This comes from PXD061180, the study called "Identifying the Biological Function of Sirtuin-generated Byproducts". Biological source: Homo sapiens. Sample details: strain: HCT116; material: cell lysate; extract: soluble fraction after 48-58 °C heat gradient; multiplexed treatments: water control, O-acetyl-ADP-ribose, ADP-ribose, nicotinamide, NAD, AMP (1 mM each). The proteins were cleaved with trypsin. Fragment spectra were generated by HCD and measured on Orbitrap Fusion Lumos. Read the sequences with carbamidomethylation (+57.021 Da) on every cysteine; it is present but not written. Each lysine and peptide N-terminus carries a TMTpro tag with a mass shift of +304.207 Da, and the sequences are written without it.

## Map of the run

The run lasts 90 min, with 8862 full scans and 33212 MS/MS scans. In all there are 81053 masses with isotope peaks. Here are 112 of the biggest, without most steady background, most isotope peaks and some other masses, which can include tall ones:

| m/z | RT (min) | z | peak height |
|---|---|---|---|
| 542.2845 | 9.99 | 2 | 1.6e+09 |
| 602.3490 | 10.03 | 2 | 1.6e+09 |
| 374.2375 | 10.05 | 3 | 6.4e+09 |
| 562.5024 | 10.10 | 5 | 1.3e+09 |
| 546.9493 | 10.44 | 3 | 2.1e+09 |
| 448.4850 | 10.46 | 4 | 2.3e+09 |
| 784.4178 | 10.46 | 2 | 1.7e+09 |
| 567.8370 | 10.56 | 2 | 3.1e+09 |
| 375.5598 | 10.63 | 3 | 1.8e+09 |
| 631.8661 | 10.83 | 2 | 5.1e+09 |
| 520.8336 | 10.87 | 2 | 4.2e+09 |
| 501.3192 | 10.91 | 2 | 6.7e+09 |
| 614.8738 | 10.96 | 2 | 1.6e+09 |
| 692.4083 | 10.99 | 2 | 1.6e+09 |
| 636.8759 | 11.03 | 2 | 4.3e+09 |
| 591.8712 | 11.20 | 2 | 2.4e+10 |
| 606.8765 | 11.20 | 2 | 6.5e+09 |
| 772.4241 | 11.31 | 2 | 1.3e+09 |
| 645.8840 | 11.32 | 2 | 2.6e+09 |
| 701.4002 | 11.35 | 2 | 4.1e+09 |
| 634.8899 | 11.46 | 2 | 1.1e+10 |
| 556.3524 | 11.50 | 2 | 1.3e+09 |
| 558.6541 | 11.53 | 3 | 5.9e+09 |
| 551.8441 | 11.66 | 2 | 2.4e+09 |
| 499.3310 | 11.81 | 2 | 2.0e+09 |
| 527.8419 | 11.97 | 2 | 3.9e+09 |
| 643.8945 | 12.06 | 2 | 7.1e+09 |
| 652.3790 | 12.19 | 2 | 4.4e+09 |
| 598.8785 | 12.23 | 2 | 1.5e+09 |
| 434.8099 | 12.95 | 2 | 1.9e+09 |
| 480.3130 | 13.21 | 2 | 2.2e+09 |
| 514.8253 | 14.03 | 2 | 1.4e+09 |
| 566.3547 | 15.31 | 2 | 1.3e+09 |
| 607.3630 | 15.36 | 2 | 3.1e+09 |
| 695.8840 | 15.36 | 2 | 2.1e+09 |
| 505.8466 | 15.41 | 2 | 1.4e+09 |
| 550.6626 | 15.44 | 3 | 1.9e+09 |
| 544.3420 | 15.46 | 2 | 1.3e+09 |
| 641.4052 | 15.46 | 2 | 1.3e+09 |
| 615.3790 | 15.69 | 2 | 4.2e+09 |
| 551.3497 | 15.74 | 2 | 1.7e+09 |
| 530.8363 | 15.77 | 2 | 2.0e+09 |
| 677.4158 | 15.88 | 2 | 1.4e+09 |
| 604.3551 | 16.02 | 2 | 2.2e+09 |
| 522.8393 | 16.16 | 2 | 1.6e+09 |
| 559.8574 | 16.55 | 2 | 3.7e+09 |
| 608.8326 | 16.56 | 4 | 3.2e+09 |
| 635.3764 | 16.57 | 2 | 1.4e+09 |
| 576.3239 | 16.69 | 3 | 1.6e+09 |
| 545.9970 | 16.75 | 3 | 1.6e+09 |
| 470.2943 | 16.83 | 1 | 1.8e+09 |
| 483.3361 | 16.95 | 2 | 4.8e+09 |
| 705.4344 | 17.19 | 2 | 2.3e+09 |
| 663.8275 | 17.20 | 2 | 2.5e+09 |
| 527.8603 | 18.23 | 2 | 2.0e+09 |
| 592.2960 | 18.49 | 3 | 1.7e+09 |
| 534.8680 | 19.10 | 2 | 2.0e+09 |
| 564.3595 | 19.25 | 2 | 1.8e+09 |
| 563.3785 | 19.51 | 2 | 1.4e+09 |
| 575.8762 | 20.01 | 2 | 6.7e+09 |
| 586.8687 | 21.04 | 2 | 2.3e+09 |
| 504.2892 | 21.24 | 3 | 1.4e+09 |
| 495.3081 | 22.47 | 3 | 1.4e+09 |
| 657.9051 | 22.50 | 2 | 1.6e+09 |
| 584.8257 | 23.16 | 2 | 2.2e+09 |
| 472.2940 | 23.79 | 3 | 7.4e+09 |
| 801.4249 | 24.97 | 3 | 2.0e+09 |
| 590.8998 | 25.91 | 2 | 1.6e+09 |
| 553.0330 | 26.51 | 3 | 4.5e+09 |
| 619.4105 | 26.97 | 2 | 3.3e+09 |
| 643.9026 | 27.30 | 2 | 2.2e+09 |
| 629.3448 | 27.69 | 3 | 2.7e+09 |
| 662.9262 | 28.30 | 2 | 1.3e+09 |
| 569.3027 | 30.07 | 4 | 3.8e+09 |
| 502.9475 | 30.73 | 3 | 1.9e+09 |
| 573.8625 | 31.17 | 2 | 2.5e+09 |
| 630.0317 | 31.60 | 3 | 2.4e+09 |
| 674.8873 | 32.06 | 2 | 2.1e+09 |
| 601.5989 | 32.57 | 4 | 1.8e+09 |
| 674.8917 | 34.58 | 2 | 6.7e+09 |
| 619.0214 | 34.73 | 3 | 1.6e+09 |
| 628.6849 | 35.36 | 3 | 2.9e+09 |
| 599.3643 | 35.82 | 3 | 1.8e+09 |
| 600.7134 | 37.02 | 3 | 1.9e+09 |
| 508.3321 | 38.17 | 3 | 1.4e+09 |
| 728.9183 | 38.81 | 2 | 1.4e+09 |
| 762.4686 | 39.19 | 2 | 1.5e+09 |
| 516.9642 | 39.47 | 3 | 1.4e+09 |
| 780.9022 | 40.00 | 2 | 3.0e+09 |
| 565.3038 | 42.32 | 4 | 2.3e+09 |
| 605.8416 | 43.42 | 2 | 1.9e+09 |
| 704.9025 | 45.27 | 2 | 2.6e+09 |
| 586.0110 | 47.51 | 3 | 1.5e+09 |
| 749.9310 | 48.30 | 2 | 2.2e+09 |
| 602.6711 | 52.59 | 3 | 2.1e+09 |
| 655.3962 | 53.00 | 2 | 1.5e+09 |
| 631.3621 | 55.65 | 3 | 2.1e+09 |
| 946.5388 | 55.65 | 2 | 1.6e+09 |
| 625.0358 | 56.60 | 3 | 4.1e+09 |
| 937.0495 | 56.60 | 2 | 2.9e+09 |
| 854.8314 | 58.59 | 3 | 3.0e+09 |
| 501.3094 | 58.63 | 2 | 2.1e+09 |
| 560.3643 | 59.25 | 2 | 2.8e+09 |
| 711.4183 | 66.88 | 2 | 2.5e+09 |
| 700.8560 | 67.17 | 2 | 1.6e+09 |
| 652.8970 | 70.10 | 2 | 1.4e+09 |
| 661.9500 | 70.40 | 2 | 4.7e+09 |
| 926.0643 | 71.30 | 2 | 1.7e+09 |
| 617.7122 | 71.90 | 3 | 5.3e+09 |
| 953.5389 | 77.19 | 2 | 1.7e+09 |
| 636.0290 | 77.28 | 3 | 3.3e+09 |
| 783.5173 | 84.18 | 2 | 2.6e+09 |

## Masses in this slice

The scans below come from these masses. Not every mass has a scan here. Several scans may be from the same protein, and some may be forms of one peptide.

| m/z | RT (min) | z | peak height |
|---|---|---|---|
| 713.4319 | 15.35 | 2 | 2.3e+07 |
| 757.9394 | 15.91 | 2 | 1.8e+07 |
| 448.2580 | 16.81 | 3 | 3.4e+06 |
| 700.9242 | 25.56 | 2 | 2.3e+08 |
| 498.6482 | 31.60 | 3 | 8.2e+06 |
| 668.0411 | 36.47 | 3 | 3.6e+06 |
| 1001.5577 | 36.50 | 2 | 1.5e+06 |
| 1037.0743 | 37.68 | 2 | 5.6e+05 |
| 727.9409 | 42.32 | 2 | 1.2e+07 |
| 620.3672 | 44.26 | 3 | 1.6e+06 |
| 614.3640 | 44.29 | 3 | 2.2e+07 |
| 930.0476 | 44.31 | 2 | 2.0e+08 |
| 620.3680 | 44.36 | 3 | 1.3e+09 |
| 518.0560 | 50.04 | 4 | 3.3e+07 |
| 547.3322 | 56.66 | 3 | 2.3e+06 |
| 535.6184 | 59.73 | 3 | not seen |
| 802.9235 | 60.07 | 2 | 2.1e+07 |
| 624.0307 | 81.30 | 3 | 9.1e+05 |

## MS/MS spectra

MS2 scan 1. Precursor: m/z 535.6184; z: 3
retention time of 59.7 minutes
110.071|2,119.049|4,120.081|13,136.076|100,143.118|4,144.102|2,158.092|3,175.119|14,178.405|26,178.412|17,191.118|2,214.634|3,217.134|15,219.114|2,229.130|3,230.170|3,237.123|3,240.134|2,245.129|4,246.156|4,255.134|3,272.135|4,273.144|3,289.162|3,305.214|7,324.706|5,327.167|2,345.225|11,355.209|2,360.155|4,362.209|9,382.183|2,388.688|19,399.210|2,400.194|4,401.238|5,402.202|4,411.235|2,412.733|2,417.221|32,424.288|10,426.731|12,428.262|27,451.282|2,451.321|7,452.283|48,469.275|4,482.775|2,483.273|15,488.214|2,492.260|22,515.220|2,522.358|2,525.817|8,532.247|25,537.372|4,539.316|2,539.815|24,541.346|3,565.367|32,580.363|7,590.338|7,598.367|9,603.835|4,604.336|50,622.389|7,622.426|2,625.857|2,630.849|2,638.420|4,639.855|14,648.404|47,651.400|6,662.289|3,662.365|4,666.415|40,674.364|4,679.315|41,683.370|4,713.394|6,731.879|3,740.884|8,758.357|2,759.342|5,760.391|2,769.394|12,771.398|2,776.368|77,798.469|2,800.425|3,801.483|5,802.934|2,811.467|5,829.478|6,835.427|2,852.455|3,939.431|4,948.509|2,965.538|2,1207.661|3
Peak annotations:
120.081 imm. F
136.076 imm. Y
158.092 y1-NH3
175.119 y1
217.134 int(PF-CO)
245.129 int(PF)
272.135 y2-NH3
289.162 y2
305.214 whole tag
360.155 int(PFD)
388.688 y6++
399.210 y3-H2O
400.194 y3-NH3
417.221 y3
424.288 a1
452.283 b1
488.214 int(PFDQ)
515.220 y4-NH3
532.247 y4
537.372 a2
565.367 b2
638.420 a3
648.404 b3-H2O
662.289 y5-NH3
666.415 b3
679.315 y5
758.357 y6-H2O
759.342 y6-NH3
776.368 y6
801.483 a4
811.467 b4-H2O
829.478 b4
939.431 y7
First choice: FITYPFDQNR (99%)
From: RNA polymerase II-associated factor 1 homolog (PAF1, Q8N7H5)

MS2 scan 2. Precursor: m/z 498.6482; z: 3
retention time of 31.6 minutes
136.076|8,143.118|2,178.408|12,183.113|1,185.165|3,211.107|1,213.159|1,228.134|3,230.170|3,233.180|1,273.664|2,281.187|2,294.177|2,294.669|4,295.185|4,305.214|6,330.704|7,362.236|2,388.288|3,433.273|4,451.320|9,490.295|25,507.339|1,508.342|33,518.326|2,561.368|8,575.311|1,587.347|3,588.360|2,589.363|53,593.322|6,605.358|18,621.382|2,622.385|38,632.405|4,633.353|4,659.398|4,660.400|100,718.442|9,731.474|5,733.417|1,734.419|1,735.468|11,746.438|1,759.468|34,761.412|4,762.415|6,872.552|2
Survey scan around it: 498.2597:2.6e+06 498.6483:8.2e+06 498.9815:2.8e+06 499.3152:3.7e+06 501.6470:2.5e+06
Peak annotations:
185.165 int(VL-CO)
213.159 int(VL)
228.134 int(LN)
305.214 whole tag
362.236 b1
433.273 b2
451.320 y1
490.295 b3
508.342 y2
561.368 a4
589.363 b4
605.358 y3-NH3
622.385 y3
632.405 a5
660.400 b5
718.442 y4-NH3
731.474 a6
735.468 y4
759.468 b6
872.552 b7
First choice: GAGVAVLNGK (99%)
From: Influenza virus NS1A-binding protein (IVNS1ABP, Q9Y6Y0)

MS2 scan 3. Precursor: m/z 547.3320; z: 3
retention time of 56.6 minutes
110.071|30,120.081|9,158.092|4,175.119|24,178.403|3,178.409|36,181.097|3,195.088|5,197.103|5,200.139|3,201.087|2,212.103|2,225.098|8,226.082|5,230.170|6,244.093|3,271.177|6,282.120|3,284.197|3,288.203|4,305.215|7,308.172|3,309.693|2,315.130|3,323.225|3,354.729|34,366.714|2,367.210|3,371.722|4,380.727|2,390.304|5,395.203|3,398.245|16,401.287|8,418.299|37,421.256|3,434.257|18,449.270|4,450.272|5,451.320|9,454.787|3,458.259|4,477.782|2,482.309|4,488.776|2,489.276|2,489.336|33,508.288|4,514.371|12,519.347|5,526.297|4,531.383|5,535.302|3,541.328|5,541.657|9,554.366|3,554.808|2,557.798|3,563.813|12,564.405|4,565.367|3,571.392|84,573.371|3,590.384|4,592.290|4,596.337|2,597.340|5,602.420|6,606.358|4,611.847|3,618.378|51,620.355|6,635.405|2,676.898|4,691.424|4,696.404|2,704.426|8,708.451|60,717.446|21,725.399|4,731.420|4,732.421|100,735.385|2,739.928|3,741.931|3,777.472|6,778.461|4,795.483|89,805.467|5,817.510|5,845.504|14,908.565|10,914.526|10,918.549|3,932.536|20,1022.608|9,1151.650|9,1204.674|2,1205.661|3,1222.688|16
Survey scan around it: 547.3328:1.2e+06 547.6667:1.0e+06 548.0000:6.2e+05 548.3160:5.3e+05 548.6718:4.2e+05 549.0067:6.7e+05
Peak annotations:
110.071 imm. H
158.092 y1-NH3
175.119 y1
195.088 int(HG)
197.103 int(SH-CO)
201.087 int(AE)
225.098 int(SH)
226.082 int(EN-H2O)
244.093 int(EN)
271.177 y2-NH3
282.120 int(SHG)
284.197 int(GLL)
288.203 y2
305.215 whole tag
308.172 int(HGL)
315.130 int(AEN)
354.729 y6++
390.304 a1
395.203 int(ISHG)
398.245 y7++
401.287 y3
418.299 b1
421.256 int(HGLL)
454.787 y8++
489.336 b2
514.371 y4
526.297 b7-H2O++
535.302 b7++
541.328 parent-H2O+++
541.657 parent-NH3+++
554.366 y5-NH3
554.808 b8-H2O++
563.813 b8++
571.392 y5
590.384 a3
611.847 y11++
618.378 b3
620.355 b9++
676.898 b10++
691.424 y6-NH3
704.426 a4
708.451 y6
732.421 b4
777.472 y7-H2O
778.461 y7-NH3
795.483 y7
817.510 a5
845.504 b5
908.565 y8
914.526 b6-H2O
932.536 b6
1022.608 y9
1151.650 y10
1204.674 y11-H2O
1205.661 y11-NH3
1222.688 y11
First choice: LAENISHGLLLR (99%)
From: AMP deaminase 2 (AMPD2, Q01433)

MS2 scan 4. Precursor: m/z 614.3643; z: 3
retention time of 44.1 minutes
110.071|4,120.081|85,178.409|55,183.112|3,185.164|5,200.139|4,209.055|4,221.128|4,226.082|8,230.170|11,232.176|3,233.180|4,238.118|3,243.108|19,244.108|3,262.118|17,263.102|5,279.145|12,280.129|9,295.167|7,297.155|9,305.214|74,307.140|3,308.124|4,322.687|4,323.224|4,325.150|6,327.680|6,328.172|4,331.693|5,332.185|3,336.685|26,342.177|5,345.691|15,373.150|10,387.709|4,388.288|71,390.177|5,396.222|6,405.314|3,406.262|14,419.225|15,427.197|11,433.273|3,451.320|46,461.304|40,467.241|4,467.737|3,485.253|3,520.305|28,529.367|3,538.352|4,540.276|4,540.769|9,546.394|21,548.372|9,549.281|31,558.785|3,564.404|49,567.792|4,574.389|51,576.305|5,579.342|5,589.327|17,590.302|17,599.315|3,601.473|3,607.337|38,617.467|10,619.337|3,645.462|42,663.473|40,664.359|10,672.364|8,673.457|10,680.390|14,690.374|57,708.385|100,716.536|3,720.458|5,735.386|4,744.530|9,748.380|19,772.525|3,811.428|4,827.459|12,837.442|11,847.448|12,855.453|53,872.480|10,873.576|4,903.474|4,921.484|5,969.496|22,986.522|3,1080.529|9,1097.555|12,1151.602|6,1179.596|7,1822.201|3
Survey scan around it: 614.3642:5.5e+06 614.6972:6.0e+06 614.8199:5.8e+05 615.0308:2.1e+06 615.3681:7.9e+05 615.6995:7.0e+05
Peak annotations: no assignments
First choice: no confident match

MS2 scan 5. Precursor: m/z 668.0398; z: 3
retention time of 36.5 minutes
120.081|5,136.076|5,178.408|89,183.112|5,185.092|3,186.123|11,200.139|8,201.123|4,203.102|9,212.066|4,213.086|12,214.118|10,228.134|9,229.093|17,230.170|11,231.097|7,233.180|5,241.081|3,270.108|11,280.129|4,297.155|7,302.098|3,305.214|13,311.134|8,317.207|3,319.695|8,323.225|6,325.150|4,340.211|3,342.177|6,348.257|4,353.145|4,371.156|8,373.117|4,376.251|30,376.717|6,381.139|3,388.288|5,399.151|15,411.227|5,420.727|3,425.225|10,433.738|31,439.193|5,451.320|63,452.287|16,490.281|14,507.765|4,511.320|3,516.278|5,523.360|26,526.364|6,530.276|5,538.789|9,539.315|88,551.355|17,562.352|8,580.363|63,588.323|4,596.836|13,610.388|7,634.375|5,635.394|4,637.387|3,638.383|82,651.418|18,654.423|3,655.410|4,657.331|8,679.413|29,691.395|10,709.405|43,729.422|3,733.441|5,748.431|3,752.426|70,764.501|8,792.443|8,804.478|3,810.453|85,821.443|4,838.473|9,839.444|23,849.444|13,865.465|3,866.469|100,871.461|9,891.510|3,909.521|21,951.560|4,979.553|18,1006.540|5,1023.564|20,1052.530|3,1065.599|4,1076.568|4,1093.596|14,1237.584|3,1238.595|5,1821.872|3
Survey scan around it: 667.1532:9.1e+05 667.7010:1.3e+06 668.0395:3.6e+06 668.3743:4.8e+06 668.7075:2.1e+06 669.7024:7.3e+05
Peak annotations:
136.076 imm. Y
183.112 int(VT-H2O)
186.123 int(VN-CO)
200.139 int(NL-CO)
201.123 int(VT)
203.102 int(TE-CO)
213.086 int(TE-H2O)
214.118 int(VN)
228.134 int(NL)
229.093 int(NN)
231.097 int(TE)
305.214 whole tag
342.177 int(NNL)
348.257 a1
376.251 b1
451.320 y1
511.320 a2
539.315 b2
562.352 y2-H2O
580.363 y2
610.388 a3
638.383 b3
691.395 y3-H2O
709.405 y3
752.426 b4
792.443 y4-H2O
810.453 y4
838.473 a5
849.444 b5-NH3
866.469 b5
891.510 y5-H2O
909.521 y5
951.560 a6
979.553 b6
1006.540 y6-NH3
1023.564 y6
1065.599 a7
1076.568 b7-NH3
1093.596 b7
First choice: AYVNNLNVTEEK (99%)
From: Superoxide dismutase [Mn], mitochondrial (SOD2, P04179)

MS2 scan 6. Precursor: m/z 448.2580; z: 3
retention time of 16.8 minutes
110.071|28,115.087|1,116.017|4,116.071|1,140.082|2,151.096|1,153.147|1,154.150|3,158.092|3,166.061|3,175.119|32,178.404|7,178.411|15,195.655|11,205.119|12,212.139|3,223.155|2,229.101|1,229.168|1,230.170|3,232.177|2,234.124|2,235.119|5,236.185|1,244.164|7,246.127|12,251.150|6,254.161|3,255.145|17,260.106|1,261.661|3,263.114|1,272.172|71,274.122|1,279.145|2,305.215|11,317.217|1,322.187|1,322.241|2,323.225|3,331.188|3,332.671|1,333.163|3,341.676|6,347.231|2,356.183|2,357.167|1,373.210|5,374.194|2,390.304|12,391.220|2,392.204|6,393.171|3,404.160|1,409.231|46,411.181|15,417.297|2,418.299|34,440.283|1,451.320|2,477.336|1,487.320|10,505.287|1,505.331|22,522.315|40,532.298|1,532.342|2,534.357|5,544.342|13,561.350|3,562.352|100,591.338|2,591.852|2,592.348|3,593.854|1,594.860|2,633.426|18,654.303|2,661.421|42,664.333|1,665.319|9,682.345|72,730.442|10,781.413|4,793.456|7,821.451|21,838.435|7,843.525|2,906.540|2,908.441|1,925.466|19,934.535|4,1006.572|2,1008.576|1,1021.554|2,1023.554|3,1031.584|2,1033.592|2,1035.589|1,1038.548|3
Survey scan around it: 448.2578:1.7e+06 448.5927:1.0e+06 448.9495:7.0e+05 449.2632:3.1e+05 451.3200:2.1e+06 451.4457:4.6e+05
Peak annotations:
110.071 imm. H
158.092 y1-NH3
175.119 y1
205.119 y3++
223.155 int(IH-CO)
235.119 int(HP)
246.127 int(CI-CO)
251.150 int(IH)
254.161 y2-H2O
255.145 y2-NH3
260.106 int(VC)
261.661 y4++
272.172 y2
274.122 int(CI)
305.215 whole tag
333.163 y5-NH3++
341.676 y5++
390.304 a1
391.220 y3-H2O
392.204 y3-NH3
404.160 int(SGVC)
409.231 y3
411.181 int(CIH)
418.299 b1
477.336 a2
487.320 b2-H2O
505.287 y4-NH3
505.331 b2
522.315 y4
534.357 a3
544.342 b3-H2O
562.352 b3
633.426 a4
661.421 b4
665.319 y5-NH3
682.345 y5
781.413 y6
793.456 a5
821.451 b5
838.435 y7
906.540 a6
908.441 y8-NH3
925.466 y8
934.535 b6
First choice: ISGVCIHPR (99%)
From: Cyanocobalamin reductase / alkylcobalamin dealkylase (MMACHC, Q9Y4U1)

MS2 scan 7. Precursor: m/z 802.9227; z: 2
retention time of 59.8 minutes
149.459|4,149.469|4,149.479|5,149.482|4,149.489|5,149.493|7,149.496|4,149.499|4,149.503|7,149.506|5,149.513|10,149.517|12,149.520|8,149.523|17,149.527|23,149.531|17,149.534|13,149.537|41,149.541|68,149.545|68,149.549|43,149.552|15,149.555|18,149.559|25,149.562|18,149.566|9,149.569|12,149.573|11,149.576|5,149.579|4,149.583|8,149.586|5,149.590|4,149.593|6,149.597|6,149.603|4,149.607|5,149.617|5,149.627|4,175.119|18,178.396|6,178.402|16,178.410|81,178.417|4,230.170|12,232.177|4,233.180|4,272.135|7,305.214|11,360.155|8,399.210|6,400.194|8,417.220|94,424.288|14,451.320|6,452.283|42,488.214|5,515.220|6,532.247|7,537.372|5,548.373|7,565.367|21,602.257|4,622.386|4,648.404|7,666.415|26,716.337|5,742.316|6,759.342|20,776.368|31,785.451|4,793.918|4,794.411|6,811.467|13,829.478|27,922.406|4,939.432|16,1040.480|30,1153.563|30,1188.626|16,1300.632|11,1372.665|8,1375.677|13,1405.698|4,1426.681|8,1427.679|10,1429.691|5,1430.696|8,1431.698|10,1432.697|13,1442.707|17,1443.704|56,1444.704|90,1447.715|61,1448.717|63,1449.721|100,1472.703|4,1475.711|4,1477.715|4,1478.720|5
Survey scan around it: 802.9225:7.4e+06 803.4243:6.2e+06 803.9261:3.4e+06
Same neutral mass as scan 1, in a different charge state and at about the same time. Recurring here: that scan's b2, b3, b4, y1, y3, y4, y6 and y7.
Peak annotations:
175.119 y1
272.135 y2-NH3
305.214 whole tag
360.155 int(PFD)
399.210 y3-H2O
400.194 y3-NH3
417.220 y3
424.288 a1
452.283 b1
488.214 int(PFDQ)
515.220 y4-NH3
532.247 y4
537.372 a2
565.367 b2
602.257 int(PFDQN)
648.404 b3-H2O
666.415 b3
759.342 y6-NH3
776.368 y6
793.918 parent-H2O++
794.411 parent-NH3++
811.467 b4-H2O
829.478 b4
922.406 y7-NH3
939.432 y7
1040.480 y8
1153.563 y9
1188.626 b7
First choice: FITYPFDQNR (99%)
From: RNA polymerase II-associated factor 1 homolog (PAF1, Q8N7H5)

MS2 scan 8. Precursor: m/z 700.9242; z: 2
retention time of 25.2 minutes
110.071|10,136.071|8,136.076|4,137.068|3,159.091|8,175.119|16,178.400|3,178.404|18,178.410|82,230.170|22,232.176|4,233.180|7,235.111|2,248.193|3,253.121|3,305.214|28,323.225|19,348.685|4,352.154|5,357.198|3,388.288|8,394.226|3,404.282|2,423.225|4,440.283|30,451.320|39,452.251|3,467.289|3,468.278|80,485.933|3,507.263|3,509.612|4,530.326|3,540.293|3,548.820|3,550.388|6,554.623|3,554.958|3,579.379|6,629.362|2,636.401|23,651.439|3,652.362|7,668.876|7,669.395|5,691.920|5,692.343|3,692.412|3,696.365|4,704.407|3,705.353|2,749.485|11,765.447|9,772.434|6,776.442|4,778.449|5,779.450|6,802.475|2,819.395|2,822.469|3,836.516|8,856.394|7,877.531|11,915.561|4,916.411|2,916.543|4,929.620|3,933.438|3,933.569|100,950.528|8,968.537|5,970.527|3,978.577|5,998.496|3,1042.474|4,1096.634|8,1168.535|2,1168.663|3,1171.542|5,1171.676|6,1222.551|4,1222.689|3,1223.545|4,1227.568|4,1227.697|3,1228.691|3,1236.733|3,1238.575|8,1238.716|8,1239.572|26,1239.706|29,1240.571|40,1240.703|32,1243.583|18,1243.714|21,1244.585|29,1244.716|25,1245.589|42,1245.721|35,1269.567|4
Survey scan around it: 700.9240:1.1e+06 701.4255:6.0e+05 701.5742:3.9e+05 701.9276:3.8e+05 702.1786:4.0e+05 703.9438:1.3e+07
Peak annotations:
136.076 imm. Y
305.214 whole tag
440.283 a1
451.320 y1
467.289 y6++
468.278 b1
579.379 y2
636.401 y3
652.362 b3
691.920 parent-H2O++
692.412 parent-NH3++
749.485 y4
765.447 b4
822.469 b5
836.516 y5
915.561 y6-H2O
916.543 y6-NH3
933.569 y6
950.528 b6
First choice: YPSLGQK (99%)
From: Alpha-endosulfine (ENSA, O43768)

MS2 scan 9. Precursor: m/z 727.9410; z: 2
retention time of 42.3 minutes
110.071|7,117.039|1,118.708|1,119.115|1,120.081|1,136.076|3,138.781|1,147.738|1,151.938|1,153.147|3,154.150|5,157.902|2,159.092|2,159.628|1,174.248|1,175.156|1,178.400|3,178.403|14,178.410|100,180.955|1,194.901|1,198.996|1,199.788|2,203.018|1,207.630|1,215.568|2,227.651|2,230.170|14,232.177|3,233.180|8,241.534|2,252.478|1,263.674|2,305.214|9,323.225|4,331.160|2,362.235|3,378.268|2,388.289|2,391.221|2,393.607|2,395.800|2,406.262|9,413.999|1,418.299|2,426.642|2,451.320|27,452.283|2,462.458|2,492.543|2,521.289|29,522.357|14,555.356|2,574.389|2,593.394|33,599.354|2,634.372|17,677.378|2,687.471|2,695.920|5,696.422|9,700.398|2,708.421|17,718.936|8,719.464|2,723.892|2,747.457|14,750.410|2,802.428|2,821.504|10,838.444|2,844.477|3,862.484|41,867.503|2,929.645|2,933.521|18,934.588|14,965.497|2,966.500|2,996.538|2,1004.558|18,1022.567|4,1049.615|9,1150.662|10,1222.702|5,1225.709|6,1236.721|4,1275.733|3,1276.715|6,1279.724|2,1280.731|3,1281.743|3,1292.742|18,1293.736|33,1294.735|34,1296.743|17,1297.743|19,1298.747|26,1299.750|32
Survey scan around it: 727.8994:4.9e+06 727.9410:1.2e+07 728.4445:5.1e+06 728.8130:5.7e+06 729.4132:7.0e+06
Peak annotations:
305.214 whole tag
378.268 a1
406.262 b1
451.320 y1
521.289 b2
522.357 y2
593.394 y3
634.372 b3
708.421 y4
718.936 parent-H2O++
719.464 a4
747.457 b4
821.504 y5
844.477 b5-H2O
862.484 b5
933.521 b6
934.588 y6
1004.558 b7
1049.615 y7
First choice: TDLLDAAK (99%)
From: AMP deaminase 2 (AMPD2, Q01433)

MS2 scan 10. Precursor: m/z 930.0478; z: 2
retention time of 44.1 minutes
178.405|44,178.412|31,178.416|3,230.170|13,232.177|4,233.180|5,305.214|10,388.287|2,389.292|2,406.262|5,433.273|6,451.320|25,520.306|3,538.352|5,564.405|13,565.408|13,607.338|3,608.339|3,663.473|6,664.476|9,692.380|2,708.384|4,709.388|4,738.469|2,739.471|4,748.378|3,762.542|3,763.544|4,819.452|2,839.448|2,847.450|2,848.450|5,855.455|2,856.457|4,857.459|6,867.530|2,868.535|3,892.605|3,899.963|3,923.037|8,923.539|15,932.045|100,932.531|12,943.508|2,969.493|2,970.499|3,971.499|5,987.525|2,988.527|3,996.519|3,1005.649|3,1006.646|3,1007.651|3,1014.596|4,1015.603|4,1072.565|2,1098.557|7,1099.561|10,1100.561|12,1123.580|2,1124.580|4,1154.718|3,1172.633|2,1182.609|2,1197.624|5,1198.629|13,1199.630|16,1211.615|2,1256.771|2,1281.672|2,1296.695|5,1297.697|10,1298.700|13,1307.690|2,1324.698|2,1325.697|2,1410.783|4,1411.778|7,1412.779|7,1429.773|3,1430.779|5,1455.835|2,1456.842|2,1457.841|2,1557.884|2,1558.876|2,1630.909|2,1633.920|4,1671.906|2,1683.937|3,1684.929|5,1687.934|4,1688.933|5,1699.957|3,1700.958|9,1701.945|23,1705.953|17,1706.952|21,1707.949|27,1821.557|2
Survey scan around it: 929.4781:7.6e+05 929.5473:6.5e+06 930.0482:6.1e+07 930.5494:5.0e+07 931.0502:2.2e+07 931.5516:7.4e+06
Peak annotations:
305.214 whole tag
406.262 b1
451.320 y1
520.306 b2
564.405 y2
607.338 b3
663.473 y3
708.384 b4
762.542 y4
855.455 b5
969.493 b6
First choice: TNSTFNQVVLK (90%)
From: Large ribosomal subunit protein eL18 (RPL18, Q07020)

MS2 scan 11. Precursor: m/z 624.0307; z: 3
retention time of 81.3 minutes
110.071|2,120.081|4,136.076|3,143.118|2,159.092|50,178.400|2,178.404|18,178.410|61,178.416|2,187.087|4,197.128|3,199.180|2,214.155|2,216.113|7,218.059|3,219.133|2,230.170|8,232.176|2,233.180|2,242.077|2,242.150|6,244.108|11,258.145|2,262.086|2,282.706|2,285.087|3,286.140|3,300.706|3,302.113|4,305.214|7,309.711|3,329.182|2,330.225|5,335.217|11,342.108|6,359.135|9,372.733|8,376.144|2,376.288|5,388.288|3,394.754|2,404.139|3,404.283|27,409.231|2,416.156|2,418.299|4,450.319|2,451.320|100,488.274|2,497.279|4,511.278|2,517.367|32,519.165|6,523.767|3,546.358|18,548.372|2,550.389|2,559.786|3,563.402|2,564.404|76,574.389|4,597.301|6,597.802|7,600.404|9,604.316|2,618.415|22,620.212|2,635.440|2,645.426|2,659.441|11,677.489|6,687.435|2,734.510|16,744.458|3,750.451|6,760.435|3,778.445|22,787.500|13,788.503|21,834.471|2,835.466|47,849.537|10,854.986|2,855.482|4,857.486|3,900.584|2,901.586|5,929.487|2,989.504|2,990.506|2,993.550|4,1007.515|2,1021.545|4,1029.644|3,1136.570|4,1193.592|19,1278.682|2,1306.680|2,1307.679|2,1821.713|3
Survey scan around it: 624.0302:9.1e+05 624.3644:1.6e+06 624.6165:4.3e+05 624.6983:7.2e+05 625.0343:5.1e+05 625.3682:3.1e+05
Peak annotations:
159.092 imm. W
216.113 int(GW-CO)
218.059 int(CG)
244.108 int(GW)
262.086 int(TC)
282.706 y2++
286.140 int(DGL)
302.113 int(WD)
305.214 whole tag
359.135 int(GWD)
376.288 a1
404.139 int(CGW)
404.283 b1
416.156 int(GWDG)
451.320 y1
517.367 b2
519.165 int(CGWD)
564.404 y2
600.404 b3-H2O
618.415 b3
677.489 y3
734.510 y4
750.451 a4
760.435 b4-H2O
778.445 b4
835.466 b5
849.537 y5
993.550 a6
1021.545 b6
1136.570 b7
1193.592 b8
1278.682 a9
1306.680 b9
1307.679 b9 iso1
First choice: VITCGWDGLIK (99%)
From: Pre-mRNA-processing factor 17 (CDC40, O60508)

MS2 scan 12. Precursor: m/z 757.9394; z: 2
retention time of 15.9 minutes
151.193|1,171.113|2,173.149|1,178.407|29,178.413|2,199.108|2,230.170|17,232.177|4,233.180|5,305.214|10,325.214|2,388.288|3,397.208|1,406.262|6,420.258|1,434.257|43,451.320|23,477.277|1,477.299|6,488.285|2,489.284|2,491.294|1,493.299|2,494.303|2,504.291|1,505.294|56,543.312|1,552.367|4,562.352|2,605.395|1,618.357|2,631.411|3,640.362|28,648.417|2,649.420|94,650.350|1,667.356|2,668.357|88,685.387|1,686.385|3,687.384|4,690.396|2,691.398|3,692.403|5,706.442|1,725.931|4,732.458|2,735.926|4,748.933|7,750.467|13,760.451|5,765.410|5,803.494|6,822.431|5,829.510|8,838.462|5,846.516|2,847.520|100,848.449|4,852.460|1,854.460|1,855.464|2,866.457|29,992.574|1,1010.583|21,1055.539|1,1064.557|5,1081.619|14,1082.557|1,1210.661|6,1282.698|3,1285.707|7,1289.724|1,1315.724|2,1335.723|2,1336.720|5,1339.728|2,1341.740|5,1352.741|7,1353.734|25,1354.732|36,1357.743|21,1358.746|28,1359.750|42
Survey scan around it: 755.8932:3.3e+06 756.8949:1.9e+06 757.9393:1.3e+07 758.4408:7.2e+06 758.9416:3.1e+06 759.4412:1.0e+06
Peak annotations:
171.113 int(PT-CO)
199.108 int(PT)
305.214 whole tag
397.208 int(PTPT)
406.262 a1
434.257 b1
451.320 y1
477.299 a2
505.294 b2
552.367 y2
631.411 y3-H2O
640.362 a3
649.420 y3
650.350 b3-H2O
668.357 b3
732.458 y4-H2O
748.933 parent-H2O++
750.467 y4
765.410 b4
829.510 y5-H2O
838.462 a5
847.520 y5
848.449 b5-H2O
866.457 b5
992.574 y6-H2O
1010.583 y6
1064.557 b7
1081.619 y7
First choice: EAYPTPTK (99%)
From: Oxysterol-binding protein-related protein 8 (OSBPL8, Q9BZF1)

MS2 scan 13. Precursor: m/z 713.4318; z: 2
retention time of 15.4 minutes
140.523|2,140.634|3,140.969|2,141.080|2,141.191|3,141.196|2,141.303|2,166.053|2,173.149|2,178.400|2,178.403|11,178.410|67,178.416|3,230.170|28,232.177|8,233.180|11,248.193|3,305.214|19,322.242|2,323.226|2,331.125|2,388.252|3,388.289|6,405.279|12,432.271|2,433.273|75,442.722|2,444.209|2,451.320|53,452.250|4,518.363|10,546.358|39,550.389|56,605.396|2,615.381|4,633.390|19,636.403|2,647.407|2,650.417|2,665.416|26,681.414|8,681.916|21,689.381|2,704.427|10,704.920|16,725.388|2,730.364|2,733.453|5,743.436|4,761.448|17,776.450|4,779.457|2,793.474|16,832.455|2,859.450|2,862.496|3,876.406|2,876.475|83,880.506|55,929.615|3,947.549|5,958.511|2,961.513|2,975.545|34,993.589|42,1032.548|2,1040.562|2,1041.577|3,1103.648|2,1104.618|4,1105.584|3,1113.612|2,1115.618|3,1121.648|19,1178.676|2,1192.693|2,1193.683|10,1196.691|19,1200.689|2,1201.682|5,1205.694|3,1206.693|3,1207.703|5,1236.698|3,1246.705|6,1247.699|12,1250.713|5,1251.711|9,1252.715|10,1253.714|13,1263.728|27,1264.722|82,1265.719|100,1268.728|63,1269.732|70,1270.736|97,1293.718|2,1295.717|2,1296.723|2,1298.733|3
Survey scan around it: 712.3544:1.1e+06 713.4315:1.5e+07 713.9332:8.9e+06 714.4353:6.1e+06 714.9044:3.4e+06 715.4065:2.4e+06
Peak annotations:
305.214 whole tag
331.125 int(SQD)
405.279 a1
433.273 b1
444.209 int(ISQD)
451.320 y1
518.363 a2
546.358 b2
550.389 y2
605.396 a3
615.381 b3-H2O
633.390 b3
647.407 y3-H2O
665.416 y3
704.427 parent-H2O++
704.920 parent-NH3++
733.453 a4
743.436 b4-H2O
761.448 b4
776.450 y4-NH3
793.474 y4
859.450 b5-NH3
862.496 y5-H2O
876.475 b5
880.506 y5
947.549 a6
958.511 b6-NH3
975.545 b6
993.589 y6
First choice: QISQDVK (99%)
From: AMP deaminase 2 (AMPD2, Q01433)

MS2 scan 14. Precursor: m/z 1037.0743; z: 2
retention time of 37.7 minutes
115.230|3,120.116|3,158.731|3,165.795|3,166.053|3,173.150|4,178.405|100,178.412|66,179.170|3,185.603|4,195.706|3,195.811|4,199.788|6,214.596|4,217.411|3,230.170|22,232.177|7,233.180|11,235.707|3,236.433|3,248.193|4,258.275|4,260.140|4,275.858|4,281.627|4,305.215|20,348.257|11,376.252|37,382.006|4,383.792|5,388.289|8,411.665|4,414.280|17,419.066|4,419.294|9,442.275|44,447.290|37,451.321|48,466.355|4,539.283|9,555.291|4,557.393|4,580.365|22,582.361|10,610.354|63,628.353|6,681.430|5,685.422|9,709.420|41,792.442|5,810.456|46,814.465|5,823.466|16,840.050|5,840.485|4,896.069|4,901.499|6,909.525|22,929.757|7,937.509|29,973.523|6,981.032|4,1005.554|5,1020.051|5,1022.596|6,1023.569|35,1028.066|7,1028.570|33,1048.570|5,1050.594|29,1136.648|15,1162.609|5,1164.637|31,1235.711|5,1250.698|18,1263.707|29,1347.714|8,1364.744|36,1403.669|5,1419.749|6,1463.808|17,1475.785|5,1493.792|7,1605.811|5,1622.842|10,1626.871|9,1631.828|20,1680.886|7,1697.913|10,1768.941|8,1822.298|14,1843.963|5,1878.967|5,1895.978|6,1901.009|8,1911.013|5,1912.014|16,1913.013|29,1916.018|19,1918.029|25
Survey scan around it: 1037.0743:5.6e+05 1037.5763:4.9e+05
Against scan 5, this peptide measures about 71.04 Da heavier. The peaks in common include that scan's b1, y1, y2, y4, y5 and y6. Moved by the same mass: that scan's b2 to 610.354 (b3 here), b3 to 709.420 (b4 here), b4 to 823.466 (b5 here), b5 to 937.509 (b6 here), b6 to 1050.594 (b7 here).
Peak annotations:
305.215 whole tag
348.257 a1
376.252 b1
419.294 a2
447.290 b2
451.321 y1
580.365 y2
582.361 a3
610.354 b3
681.430 a4
709.420 b4
792.442 y4-H2O
810.456 y4
823.466 b5
909.525 y5
937.509 b6
1005.554 y6-H2O
1022.596 a7
1023.569 y6
1028.570 parent-NH3++
1050.594 b7
1136.648 y7
1164.637 b8
1235.711 a9
1250.698 y8
1263.707 b9
1364.744 b10
1463.808 y10
1475.785 b11-H2O
1493.792 b11
1605.811 b12-NH3
1622.842 b12
1626.871 y11
1680.886 y12-NH3
1697.913 y12
First choice: AAYVNNLNVTEEK (99%)
From: Superoxide dismutase [Mn], mitochondrial (SOD2, P04179)

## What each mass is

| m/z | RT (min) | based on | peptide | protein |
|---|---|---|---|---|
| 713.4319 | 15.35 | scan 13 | QISQDVK | AMPD2 |
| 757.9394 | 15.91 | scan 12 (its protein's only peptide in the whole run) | EAYPTPTK | OSBPL8 (rests on one peptide) |
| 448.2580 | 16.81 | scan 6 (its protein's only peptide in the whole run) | ISGVCIHPR | MMACHC (rests on one peptide) |
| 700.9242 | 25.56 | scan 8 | YPSLGQK | ENSA |
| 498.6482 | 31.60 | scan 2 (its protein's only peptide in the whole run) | GAGVAVLNGK | IVNS1ABP (rests on one peptide) |
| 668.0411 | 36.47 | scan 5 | AYVNNLNVTEEK | SOD2 |
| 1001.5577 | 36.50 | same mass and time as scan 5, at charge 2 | AYVNNLNVTEEK | SOD2 |
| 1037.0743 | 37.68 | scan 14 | AAYVNNLNVTEEK | SOD2 |
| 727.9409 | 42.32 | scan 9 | TDLLDAAK | AMPD2 |
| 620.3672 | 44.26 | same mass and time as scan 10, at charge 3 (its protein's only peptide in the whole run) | TNSTFNQVVLK | RPL18 (rests on one peptide) |
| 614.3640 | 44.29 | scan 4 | unknown | - |
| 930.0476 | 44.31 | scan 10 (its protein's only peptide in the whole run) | TNSTFNQVVLK | RPL18 (rests on one peptide) |
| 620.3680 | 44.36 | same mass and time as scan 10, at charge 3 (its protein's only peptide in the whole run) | TNSTFNQVVLK | RPL18 (rests on one peptide) |
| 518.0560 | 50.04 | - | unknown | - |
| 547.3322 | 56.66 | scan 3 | LAENISHGLLLR | AMPD2 |
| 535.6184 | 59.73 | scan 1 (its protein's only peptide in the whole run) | FITYPFDQNR | PAF1 (rests on one peptide) |
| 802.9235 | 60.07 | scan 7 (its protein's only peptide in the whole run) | FITYPFDQNR | PAF1 (rests on one peptide) |
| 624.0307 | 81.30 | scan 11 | VITCGWDGLIK | CDC40 |

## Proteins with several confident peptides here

- Scans 3, 9 and 13: 3 peptides of AMP deaminase 2 (AMPD2, Q01433). These scans cover residues 112-118, 181-188 and 649-660 of its 825 residues.
- Scans 5 and 14: 2 peptides of Superoxide dismutase [Mn], mitochondrial (SOD2, P04179). These scans cover residues 56-68 of its 222 residues.